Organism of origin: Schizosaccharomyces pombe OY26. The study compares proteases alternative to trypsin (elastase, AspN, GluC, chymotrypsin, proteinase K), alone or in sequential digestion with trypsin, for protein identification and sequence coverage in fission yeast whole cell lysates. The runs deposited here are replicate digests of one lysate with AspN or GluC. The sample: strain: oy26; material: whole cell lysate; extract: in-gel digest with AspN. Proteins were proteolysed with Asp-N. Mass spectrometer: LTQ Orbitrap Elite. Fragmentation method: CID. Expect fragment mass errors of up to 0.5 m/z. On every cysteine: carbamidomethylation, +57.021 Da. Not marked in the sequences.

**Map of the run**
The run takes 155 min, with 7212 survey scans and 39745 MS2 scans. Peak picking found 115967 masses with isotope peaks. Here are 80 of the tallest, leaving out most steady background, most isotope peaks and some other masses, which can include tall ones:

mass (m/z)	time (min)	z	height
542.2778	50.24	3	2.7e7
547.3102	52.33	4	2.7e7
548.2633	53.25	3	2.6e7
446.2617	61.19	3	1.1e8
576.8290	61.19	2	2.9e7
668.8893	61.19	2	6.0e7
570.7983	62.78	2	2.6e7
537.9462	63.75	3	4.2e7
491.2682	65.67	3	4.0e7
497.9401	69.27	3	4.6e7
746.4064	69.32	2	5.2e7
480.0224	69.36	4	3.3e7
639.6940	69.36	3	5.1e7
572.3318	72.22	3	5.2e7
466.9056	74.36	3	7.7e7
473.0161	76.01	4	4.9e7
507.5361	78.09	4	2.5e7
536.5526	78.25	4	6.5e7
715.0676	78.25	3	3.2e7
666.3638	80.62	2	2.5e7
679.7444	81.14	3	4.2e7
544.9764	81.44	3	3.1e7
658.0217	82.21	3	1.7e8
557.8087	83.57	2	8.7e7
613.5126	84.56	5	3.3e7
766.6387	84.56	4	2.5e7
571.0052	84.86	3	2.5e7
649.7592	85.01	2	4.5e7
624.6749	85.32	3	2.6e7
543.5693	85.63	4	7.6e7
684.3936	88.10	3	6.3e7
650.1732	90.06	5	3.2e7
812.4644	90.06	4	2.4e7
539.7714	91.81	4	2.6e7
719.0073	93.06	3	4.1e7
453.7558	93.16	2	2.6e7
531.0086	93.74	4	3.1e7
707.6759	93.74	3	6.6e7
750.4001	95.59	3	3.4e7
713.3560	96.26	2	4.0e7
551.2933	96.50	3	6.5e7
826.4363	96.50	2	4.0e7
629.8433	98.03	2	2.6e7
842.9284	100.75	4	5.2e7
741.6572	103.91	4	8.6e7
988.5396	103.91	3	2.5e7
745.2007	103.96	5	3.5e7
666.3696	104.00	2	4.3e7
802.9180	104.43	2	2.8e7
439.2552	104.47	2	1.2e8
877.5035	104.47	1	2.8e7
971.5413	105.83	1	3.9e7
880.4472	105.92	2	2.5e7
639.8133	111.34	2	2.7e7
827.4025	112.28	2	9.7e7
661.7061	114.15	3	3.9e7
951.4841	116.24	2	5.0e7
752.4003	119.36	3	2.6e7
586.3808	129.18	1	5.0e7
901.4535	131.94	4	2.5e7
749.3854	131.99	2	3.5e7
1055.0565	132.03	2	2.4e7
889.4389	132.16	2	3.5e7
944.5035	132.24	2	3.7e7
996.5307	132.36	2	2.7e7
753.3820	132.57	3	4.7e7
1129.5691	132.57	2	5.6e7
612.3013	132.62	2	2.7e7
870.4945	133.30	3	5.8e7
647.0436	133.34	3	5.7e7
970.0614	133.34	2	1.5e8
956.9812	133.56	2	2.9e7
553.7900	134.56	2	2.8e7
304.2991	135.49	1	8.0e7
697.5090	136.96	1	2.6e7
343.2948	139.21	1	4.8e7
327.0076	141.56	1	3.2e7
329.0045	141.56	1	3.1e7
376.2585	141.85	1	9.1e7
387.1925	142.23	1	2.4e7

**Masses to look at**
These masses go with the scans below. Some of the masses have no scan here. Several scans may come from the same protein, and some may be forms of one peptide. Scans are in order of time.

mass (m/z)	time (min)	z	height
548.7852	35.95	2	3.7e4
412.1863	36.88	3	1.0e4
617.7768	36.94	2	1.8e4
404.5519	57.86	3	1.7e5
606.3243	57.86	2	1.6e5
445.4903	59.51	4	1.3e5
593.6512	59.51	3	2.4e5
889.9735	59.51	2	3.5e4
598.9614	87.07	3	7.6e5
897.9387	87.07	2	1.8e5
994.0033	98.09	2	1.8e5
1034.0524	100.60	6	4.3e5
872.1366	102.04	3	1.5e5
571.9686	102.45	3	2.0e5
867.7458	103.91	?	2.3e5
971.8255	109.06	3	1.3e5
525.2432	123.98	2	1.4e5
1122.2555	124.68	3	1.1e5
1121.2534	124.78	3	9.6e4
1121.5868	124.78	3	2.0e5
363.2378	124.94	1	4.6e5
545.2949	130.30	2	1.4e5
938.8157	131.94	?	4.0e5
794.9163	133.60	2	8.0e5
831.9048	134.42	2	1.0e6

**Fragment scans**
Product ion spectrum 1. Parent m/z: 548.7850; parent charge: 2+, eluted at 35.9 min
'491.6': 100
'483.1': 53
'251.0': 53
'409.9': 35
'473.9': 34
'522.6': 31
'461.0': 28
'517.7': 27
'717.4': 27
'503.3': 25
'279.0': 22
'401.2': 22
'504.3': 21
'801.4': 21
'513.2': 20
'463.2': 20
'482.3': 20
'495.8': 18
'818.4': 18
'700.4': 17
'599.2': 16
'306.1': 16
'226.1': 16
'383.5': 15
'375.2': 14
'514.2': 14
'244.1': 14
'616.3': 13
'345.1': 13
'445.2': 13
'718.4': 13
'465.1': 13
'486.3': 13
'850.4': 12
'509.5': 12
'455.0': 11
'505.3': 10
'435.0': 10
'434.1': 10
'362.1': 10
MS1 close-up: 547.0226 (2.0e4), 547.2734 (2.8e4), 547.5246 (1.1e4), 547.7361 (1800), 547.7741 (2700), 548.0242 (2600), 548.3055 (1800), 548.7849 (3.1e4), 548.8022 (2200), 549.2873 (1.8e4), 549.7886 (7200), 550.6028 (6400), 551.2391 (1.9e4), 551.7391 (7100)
Shortlist:
1) DYTTLKKNN | 99%
Marked peaks: a2+ 251.0 | b2+ 279.0 | b3-H2O+ 362.1 | y3+ 375.2 | y7++ 409.9 | b4-H2O+ 463.2 | y4-NH3+ 486.3 | y8++ 491.6 | y4+ 503.3 | y5+ 616.3 | y6-NH3+ 700.4 | y6+ 717.4 | y6+ 13C 718.4 | y7-NH3+ 801.4 | y7+ 818.4 | b7+ 850.4

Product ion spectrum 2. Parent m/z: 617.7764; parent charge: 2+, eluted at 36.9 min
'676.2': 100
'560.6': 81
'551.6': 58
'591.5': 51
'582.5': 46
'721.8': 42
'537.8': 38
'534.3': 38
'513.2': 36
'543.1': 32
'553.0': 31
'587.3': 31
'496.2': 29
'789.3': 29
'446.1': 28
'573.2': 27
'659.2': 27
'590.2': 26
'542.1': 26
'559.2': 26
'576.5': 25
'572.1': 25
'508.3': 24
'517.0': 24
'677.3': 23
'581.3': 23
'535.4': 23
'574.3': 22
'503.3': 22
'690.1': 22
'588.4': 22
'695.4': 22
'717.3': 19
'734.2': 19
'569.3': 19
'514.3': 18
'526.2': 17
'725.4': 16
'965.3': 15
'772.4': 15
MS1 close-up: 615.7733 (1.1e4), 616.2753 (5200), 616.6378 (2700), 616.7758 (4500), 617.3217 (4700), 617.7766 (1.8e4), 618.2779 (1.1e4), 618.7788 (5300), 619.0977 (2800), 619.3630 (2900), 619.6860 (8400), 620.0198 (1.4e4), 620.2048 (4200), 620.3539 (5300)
Shortlist:
1) DSNEIYSRHN | 99%
Marked peaks: b4+ 446.1 | y4-NH3+ 496.2 | y4+ 513.2 | b5-NH3+ 542.1 | b5+ 559.2 | y5-NH3+ 659.2 | y5+ 676.2 | y5+ 13C 677.3 | y6+ 789.3 | b8+ 965.3

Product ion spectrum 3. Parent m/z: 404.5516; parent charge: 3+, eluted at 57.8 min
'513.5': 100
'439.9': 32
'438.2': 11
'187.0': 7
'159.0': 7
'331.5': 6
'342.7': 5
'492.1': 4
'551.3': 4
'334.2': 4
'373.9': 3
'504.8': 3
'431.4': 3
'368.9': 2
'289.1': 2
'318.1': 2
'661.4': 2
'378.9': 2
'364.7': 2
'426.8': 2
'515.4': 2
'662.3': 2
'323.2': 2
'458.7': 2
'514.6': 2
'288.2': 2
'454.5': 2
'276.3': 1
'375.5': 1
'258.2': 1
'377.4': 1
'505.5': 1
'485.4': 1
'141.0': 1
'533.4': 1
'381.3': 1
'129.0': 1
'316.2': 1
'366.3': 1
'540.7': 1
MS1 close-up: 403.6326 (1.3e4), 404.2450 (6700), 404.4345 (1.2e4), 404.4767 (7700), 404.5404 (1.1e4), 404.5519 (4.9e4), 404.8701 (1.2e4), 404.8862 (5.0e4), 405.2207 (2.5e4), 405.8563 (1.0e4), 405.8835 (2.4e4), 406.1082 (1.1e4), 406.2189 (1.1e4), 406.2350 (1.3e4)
Shortlist:
1) DAFAKQLGYAK | 99%
Marked peaks: a2+ 159.0 | b2+ 187.0 | b3+ 334.2 | b7-H2O++ 378.9 | y4+ 438.2 | y8++ 439.9 | y9++ 513.5 | y5+ 551.3 | b6+ 661.4

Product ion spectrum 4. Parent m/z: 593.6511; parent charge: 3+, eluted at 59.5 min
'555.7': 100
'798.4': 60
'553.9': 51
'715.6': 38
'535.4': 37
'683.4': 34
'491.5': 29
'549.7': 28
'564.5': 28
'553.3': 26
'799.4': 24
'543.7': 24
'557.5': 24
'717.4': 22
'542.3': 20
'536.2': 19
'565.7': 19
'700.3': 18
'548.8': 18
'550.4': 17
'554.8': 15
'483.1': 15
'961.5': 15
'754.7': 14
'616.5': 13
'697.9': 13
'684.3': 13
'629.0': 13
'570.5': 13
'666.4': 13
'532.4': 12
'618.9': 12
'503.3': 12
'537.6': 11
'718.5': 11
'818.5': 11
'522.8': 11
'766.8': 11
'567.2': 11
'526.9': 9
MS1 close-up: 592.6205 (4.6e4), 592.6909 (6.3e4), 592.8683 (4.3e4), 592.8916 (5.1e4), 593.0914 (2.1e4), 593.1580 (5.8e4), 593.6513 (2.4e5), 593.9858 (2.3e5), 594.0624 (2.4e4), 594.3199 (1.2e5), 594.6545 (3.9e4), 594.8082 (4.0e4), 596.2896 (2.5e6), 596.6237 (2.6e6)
Against scan 1, the neutral mass is about 682.38 Da heavier. Shared peaks include that scan's y4+, y6+, y7+ and y8++. Moved by the same mass: that scan's b2+ to 961.5 (b8+ here).
Shortlist:
1) DRLNAIDYTTLKKNN | 99%
Marked peaks: y8++ 491.5 | y4+ 503.3 | a5+ 542.3 | y9++ 548.8 | b5-NH3+ 553.3 | y14+++ 555.7 | b6+ 683.4 | b6+ 13C 684.3 | y12++ 697.9 | y6+ 717.4 | y6+ 13C 718.5 | y13++ 754.7 | b7+ 798.4 | b7+ 13C 799.4 | y7+ 818.5 | b8+ 961.5

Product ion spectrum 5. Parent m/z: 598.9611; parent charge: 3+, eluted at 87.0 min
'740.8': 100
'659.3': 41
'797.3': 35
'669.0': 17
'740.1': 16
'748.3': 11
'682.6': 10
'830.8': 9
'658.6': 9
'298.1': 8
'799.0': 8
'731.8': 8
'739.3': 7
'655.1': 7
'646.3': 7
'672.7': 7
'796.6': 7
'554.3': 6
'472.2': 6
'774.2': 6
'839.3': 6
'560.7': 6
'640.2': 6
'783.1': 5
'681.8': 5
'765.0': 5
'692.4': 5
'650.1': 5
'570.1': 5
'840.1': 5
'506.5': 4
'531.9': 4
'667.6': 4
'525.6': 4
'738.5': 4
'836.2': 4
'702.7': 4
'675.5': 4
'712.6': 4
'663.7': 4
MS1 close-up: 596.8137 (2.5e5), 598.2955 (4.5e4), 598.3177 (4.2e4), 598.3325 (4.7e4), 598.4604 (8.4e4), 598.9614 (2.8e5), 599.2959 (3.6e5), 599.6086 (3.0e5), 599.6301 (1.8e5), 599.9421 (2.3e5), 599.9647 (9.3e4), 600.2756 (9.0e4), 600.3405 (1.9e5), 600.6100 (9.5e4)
Shortlist:
1) DSLYTSYYHSHPILV | 99%
Marked peaks: b3-H2O+ 298.1 | y11++ 659.3 | b11-H2O++ 669.0 | y12++ 740.8 | y13++ 797.3

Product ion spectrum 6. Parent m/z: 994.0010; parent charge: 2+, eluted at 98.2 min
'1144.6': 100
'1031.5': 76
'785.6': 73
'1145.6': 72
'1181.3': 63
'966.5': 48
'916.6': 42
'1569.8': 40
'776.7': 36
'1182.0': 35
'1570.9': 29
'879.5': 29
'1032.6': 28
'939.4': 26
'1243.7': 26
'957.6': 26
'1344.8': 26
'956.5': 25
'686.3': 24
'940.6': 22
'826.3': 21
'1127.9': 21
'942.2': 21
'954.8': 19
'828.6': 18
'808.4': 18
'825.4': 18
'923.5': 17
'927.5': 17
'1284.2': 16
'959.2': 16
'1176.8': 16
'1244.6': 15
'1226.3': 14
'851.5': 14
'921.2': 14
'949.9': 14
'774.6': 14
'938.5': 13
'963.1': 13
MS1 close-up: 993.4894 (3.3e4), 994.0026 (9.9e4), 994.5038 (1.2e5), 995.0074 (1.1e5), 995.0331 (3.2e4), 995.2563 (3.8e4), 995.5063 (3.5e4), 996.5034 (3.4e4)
Shortlist:
1) DNTSPQTVIDTEGLNAIKA | 99%
Marked peaks: y7+ 686.3 | y15++ 785.6 | b8-H2O+ 825.4 | b8-NH3+ 826.3 | y17++ 879.5 | y9+ 916.6 | y18-H2O++ 927.5 | b9-H2O+ 938.5 | b9-NH3+ 939.4 | b9+ 956.5 | y10+ 1031.5 | y10+ 13C 1032.6 | y11+ 1144.6 | y11+ 13C 1145.6 | y12+ 1243.7 | y12+ 13C 1244.6 | y13+ 1344.8 | y15+ 1569.8 | y15+ 13C 1570.9

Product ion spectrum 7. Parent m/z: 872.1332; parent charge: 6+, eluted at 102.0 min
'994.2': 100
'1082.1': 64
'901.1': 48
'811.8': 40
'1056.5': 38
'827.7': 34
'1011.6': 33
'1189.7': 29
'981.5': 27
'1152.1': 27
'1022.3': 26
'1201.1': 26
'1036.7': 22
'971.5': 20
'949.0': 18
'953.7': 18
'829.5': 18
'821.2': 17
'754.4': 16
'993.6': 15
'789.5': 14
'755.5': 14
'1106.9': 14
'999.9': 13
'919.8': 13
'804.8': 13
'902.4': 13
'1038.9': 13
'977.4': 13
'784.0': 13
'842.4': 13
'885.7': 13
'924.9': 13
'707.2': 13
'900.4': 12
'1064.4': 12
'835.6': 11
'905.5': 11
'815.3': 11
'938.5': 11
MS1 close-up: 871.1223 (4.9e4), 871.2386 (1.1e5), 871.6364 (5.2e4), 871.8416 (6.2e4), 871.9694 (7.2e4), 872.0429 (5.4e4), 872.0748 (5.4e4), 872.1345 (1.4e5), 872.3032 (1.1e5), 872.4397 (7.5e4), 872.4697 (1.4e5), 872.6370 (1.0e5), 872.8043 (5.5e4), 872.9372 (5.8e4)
Shortlist: unidentified

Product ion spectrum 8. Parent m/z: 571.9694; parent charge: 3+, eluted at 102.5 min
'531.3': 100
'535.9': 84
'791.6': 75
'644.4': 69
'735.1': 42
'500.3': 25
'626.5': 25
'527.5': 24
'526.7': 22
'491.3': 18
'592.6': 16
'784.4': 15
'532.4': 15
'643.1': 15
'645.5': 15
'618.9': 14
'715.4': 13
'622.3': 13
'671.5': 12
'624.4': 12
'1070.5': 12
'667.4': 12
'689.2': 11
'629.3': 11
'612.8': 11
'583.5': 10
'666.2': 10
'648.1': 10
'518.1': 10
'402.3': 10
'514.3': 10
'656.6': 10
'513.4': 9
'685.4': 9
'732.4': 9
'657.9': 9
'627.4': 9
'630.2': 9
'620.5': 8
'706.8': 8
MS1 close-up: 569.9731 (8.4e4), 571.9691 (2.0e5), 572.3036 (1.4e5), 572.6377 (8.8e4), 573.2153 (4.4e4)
Shortlist:
1) DSLHFALTNALERLN | 99%
Marked peaks: y3+ 402.3 | b9-H2O++ 491.3 | b9++ 500.3 | y9-H2O++ or y4-H2O+ 513.4 | y4-NH3+ 514.3 | y4+ 531.3 | y4+ 13C 532.4 | b10++ 535.9 | b11-H2O++ 583.5 | b11++ 592.6 | y5+ 644.4 | y5+ 13C 645.5 | y6+ 715.4 | b13++ 735.1 | b7+ 784.4 | b14++ 791.6 | b10+ 1070.5

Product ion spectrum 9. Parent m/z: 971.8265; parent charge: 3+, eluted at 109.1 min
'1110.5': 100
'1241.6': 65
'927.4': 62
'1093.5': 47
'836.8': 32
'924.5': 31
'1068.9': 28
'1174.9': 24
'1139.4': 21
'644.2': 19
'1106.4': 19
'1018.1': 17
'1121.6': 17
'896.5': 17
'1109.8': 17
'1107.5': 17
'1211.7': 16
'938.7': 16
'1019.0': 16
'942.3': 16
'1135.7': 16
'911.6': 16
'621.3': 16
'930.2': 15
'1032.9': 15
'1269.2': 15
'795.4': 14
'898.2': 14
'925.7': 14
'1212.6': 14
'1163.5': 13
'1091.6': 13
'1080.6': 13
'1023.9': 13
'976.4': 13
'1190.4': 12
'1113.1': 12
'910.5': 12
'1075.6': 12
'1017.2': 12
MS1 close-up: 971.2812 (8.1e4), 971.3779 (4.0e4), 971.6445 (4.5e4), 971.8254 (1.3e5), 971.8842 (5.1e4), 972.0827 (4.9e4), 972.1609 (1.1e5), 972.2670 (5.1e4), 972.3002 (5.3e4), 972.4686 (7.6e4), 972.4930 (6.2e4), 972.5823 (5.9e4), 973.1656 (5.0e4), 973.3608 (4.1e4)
Shortlist:
1) DHNYAVYGPETVLNVPENAQLLVTEK | 60%
2) none of these | 40%
Marked peaks: y11++ 621.3 | b15++ 836.8 | b20++ 1106.4 | b21++ 1163.5 | y11+ 1241.6 | b23++ 1269.2

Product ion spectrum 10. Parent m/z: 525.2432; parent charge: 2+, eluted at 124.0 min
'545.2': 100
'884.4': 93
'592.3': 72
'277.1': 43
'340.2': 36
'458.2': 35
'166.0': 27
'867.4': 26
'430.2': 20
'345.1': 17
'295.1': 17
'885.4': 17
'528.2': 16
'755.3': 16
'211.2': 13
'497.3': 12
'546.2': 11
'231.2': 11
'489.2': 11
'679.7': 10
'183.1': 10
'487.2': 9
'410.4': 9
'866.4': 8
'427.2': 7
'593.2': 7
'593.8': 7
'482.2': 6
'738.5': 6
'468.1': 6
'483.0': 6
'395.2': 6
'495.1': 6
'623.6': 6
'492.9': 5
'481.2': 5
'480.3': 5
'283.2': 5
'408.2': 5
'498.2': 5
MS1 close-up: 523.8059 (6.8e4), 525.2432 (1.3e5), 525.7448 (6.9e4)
Shortlist:
1) DDNLSPLEF | 99%
Marked peaks: y1+ 166.0 | b2+ 231.2 | y2-H2O+ 277.1 | y2+ 295.1 | b3+ 345.1 | y3+ 408.2 | a4+ 430.2 | b4+ 458.2 | y4-H2O+ 487.2 | b5-NH3+ 528.2 | b5+ 545.2 | b5+ 13C 546.2 | y5+ 592.3 | y5+ 13C 593.2 | b7+ 755.3 | b8-H2O+ 866.4 | b8-NH3+ 867.4 | b8+ 884.4 | b8+ 13C 885.4

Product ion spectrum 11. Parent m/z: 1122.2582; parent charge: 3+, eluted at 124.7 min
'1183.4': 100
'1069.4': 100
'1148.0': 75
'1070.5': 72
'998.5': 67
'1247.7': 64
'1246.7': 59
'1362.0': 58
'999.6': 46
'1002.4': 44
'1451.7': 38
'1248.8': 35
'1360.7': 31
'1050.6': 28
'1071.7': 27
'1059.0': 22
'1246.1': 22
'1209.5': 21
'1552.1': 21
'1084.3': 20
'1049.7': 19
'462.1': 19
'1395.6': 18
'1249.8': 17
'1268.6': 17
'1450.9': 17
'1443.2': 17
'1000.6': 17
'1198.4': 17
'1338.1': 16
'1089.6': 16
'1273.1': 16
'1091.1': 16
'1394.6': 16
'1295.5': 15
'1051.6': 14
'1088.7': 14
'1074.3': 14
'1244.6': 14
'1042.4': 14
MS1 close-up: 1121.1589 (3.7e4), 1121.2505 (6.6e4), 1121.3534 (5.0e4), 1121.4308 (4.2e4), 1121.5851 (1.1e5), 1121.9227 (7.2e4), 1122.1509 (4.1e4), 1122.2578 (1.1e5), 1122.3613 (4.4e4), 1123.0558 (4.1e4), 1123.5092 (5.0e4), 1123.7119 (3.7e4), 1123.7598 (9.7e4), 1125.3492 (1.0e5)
Shortlist:
1) DVIWRQSIAPETSQLNYNPVTNFIITVDK via the M+3 peak | 35%
2) DVIWRQSIAPETSQLN(deam)YNPVTNFIITVDK via the M+2 peak | 25%
3) DVIWRQSIAPETSQ(deam)LNYNPVTNFIITVDK via the M+2 peak | 10%
4) DVIWRQSIAPETSQLNYN(deam)PVTNFIITVDK via the M+2 peak | 10%
5) none of these | 20%
Either deamidation, or the instrument picked a heavier isotope.
Marked peaks, taking the likeliest candidate: y4+ 462.1 | b8+ 998.5 | b8+ 13C 999.6 | b18-H2O++ 1049.7 | y9+ 1050.6 | y9+ 13C 1051.6 | b9+ 1069.4 | b9+ 13C 1070.5 | y19-H2O++ 1089.6 | b21-H2O++ 1198.4 | y11+ 1246.7 | b11+ 1295.5 | y12+ 1360.7 | b24++ 1394.6 | b25++ 1450.9

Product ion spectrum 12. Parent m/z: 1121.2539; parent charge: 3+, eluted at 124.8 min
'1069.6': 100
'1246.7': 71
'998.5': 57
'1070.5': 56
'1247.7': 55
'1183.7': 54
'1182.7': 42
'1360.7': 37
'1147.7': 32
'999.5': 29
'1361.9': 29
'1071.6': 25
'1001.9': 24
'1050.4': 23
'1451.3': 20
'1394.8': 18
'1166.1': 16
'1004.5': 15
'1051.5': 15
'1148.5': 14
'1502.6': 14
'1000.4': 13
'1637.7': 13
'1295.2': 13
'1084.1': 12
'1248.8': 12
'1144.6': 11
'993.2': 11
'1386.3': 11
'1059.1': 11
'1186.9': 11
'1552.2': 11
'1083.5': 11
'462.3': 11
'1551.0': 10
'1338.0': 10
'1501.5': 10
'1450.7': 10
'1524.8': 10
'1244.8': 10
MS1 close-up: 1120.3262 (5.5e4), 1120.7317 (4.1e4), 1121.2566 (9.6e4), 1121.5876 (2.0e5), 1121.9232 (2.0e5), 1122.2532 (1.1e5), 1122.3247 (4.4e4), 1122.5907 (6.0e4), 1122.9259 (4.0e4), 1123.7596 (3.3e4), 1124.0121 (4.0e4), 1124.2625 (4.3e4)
Shortlist:
1) DVIWRQSIAPETSQLNYNPVTNFIITVDK | 90%
Marked peaks: y4+ 462.3 | b8+ 998.5 | b8+ 13C 999.5 | b17++ 1001.9 | y9+ 1050.4 | b9+ 1069.6 | b9+ 13C 1070.5 | y21++ 1182.7 | y11+ 1246.7 | y11+ 13C 1247.7 | b23++ or y24-H2O++ 1338.0 | y12+ 1360.7 | y12+ 13C 1361.9 | b25++ 1450.7 | b26++ 1501.5 | b27++ 1551.0

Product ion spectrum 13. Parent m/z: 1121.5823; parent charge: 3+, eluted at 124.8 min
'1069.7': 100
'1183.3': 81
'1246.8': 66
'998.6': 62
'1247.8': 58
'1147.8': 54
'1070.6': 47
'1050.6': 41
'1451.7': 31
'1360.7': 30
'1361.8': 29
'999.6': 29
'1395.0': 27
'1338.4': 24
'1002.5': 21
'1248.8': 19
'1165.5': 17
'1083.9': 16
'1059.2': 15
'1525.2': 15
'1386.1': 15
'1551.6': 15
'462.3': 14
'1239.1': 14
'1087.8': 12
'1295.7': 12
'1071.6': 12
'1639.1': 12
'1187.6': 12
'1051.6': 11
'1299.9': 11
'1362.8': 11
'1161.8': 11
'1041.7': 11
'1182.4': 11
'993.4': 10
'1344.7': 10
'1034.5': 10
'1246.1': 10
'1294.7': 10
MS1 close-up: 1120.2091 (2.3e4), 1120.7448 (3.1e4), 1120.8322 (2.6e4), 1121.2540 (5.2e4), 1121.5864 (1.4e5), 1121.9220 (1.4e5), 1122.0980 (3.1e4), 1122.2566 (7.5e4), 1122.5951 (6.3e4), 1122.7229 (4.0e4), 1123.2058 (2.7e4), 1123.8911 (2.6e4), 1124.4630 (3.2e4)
Shortlist:
1) DVIWRQSIAPETSQLNYN(deam)PVTNFIITVDK | 45%
2) DVIWRQSIAPETSQLN(deam)YNPVTNFIITVDK | 25%
3) DVIWRQSIAPETSQ(deam)LNYNPVTNFIITVDK | 15%
4) none of these | 15%
Too few site-determining ions to place the modification firmly.
Marked peaks, taking the likeliest candidate: y4+ 462.3 | b8+ 998.6 | b8+ 13C 999.6 | y18++ 1034.5 | a9+ 1041.7 | y9+ 1050.6 | b18++ 1059.2 | b9+ 1069.7 | b9+ 13C 1070.6 | y20++ 1147.8 | y21++ 1183.3 | y11+ 1246.8 | y11+ 13C 1247.8 | b11+ 1295.7 | b23++ or y24-H2O++ 1338.4 | y12-NH3+ 1344.7 | y12+ 1361.8 | y12+ 13C 1362.8 | b24++ 1395.0 | b25++ 1451.7 | b27++ 1551.6

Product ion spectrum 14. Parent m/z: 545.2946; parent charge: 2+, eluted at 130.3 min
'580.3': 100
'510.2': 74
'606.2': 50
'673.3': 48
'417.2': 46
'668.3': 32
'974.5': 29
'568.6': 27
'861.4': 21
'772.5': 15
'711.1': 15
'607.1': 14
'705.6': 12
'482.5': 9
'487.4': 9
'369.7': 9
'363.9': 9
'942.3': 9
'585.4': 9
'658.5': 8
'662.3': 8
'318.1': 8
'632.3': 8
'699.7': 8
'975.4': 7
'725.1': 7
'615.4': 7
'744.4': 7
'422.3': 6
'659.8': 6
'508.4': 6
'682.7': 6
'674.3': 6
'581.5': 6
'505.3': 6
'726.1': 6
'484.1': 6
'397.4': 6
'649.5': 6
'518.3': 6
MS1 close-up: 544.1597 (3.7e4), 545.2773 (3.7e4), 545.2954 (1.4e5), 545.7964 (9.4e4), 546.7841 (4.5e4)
Shortlist:
1) DIPALYVGLE | 99%
Marked peaks: y3+ 318.1 | y4+ 417.2 | b5+ 510.2 | y5+ 580.3 | y5+ 13C 581.5 | b6+ 673.3 | b6+ 13C 674.3 | a7+ 744.4 | b7+ 772.5 | y8+ 861.4 | y9+ 974.5 | y9+ 13C 975.4

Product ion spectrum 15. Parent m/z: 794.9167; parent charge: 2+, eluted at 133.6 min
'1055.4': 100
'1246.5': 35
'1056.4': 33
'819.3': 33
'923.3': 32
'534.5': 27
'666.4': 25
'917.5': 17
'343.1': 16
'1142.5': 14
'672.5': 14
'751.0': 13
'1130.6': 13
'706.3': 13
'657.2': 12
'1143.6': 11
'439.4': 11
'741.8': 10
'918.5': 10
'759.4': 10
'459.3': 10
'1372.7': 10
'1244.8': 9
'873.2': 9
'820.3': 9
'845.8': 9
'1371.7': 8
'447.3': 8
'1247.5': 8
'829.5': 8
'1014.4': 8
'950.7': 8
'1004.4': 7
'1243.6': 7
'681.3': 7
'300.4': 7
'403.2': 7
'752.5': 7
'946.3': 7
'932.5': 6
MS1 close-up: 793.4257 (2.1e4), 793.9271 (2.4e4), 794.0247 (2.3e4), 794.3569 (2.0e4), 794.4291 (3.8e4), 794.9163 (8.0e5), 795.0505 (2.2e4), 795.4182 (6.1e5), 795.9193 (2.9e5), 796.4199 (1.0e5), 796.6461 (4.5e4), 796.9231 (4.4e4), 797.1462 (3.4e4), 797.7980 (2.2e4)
Shortlist:
1) DASFIPYEPIIPLN | 60%
2) DAIM(ox)PLLFNVLQQA | 10%
3) none of these | 30%
Another sequence also explains some of the peaks.
Marked peaks, taking the likeliest candidate: y3+ 343.1 | b4-H2O+ 403.2 | y6+ 666.4 | b8+ 923.3 | y9+ 1055.4 | y9+ 13C 1056.4 | b11+ 1246.5 | b11+ 13C 1247.5

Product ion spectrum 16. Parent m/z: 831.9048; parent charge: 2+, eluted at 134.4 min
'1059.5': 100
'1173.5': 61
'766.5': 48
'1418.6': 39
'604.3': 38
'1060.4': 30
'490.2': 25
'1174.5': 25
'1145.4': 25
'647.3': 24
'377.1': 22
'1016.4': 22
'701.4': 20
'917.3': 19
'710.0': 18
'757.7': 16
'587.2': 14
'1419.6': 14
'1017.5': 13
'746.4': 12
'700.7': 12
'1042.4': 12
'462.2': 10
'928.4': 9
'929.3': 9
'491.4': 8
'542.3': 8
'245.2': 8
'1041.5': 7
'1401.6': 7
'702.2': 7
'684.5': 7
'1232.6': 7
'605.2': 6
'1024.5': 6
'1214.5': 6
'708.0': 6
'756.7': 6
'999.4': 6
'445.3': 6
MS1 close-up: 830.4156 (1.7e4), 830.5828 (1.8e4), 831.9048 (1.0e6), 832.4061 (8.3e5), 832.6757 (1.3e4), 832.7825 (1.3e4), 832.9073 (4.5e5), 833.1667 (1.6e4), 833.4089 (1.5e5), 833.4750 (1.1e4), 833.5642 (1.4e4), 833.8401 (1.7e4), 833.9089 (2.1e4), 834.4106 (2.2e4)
Shortlist:
1) DFNINPESVESWLL | 99%
Marked peaks: y2+ 245.2 | b3+ 377.1 | a4+ 462.2 | b4+ 490.2 | b4+ 13C 491.4 | b5-NH3+ 587.2 | b5+ 604.3 | b5+ 13C 605.2 | y5+ 647.3 | b6+ 701.4 | b6+ 13C 702.2 | y6+ 746.4 | b8+ 917.3 | b9-NH3+ 999.4 | b9+ 1016.4 | b9+ 13C 1017.5 | y9-H2O+ 1041.5 | y9+ 1059.5 | y9+ 13C 1060.4 | b10+ 1145.4 | y10+ 1173.5 | y10+ 13C 1174.5 | b11-H2O+ 1214.5 | b11+ 1232.6 | b12-NH3+ 1401.6 | b12+ 1418.6 | b12+ 13C 1419.6

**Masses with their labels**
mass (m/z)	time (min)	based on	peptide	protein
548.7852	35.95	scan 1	DYTTLKKNN	SPAC3H1.05
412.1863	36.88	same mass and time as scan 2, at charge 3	DSNEIYSRHN	emc1
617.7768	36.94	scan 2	DSNEIYSRHN	emc1
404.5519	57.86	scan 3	DAFAKQLGYAK	SPAC3H1.05
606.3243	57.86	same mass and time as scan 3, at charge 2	DAFAKQLGYAK	SPAC3H1.05
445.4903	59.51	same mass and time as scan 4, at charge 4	DRLNAIDYTTLKKNN	SPAC3H1.05
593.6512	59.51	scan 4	DRLNAIDYTTLKKNN	SPAC3H1.05
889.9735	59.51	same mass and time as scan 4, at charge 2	DRLNAIDYTTLKKNN	SPAC3H1.05
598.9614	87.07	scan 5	DSLYTSYYHSHPILV	SPAC3H1.05
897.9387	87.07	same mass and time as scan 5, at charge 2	DSLYTSYYHSHPILV	SPAC3H1.05
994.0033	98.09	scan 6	DNTSPQTVIDTEGLNAIKA	SPBC4F6.05c
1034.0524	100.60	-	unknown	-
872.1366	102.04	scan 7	unknown	-
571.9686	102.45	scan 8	DSLHFALTNALERLN	SPBC4F6.05c
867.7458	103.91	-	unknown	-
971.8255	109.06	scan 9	DHNYAVYGPETVLNVPENAQLLVTEK (uncertain)	emc1, if the peptide is right
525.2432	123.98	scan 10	DDNLSPLEF	SPAC3H1.05
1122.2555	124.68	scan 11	DVIWRQSIAPETSQLNYNPVTNFIITVDK via the M+3 peak (uncertain)	emc1
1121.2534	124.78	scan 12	DVIWRQSIAPETSQLNYNPVTNFIITVDK	emc1
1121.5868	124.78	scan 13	DVIWRQSIAPETSQLNYN(deam)PVTNFIITVDK (site uncertain)	emc1
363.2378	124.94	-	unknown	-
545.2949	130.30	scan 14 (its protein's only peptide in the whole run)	DIPALYVGLE	qtr2 (rests on one peptide)
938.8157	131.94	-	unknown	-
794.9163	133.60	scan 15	DASFIPYEPIIPLN (uncertain)	emc1, if the peptide is right
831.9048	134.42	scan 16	DFNINPESVESWLL	emc1

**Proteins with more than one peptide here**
- Scans 1, 3, 4, 5 and 10: 5 peptides of Probable CAAX prenyl protease 1 (SPAC3H1.05, Q10071). These scans cover residues 415-425 and 436-474 of its 474 residues.
- Scans 2, 11, 12, 13 and 16: 3 peptides of ER membrane protein complex subunit 1 (emc1, O13981). These scans cover residues 71-99, 464-477 and 708-717 of its 885 residues. Scans 9 and 15 may belong here too.
- Scans 6 and 8: 2 peptides of L-type lectin-like domain-containing protein C4F6.05c (SPBC4F6.05c, O42707). These scans cover residues 247-265 and 282-296 of its 384 residues.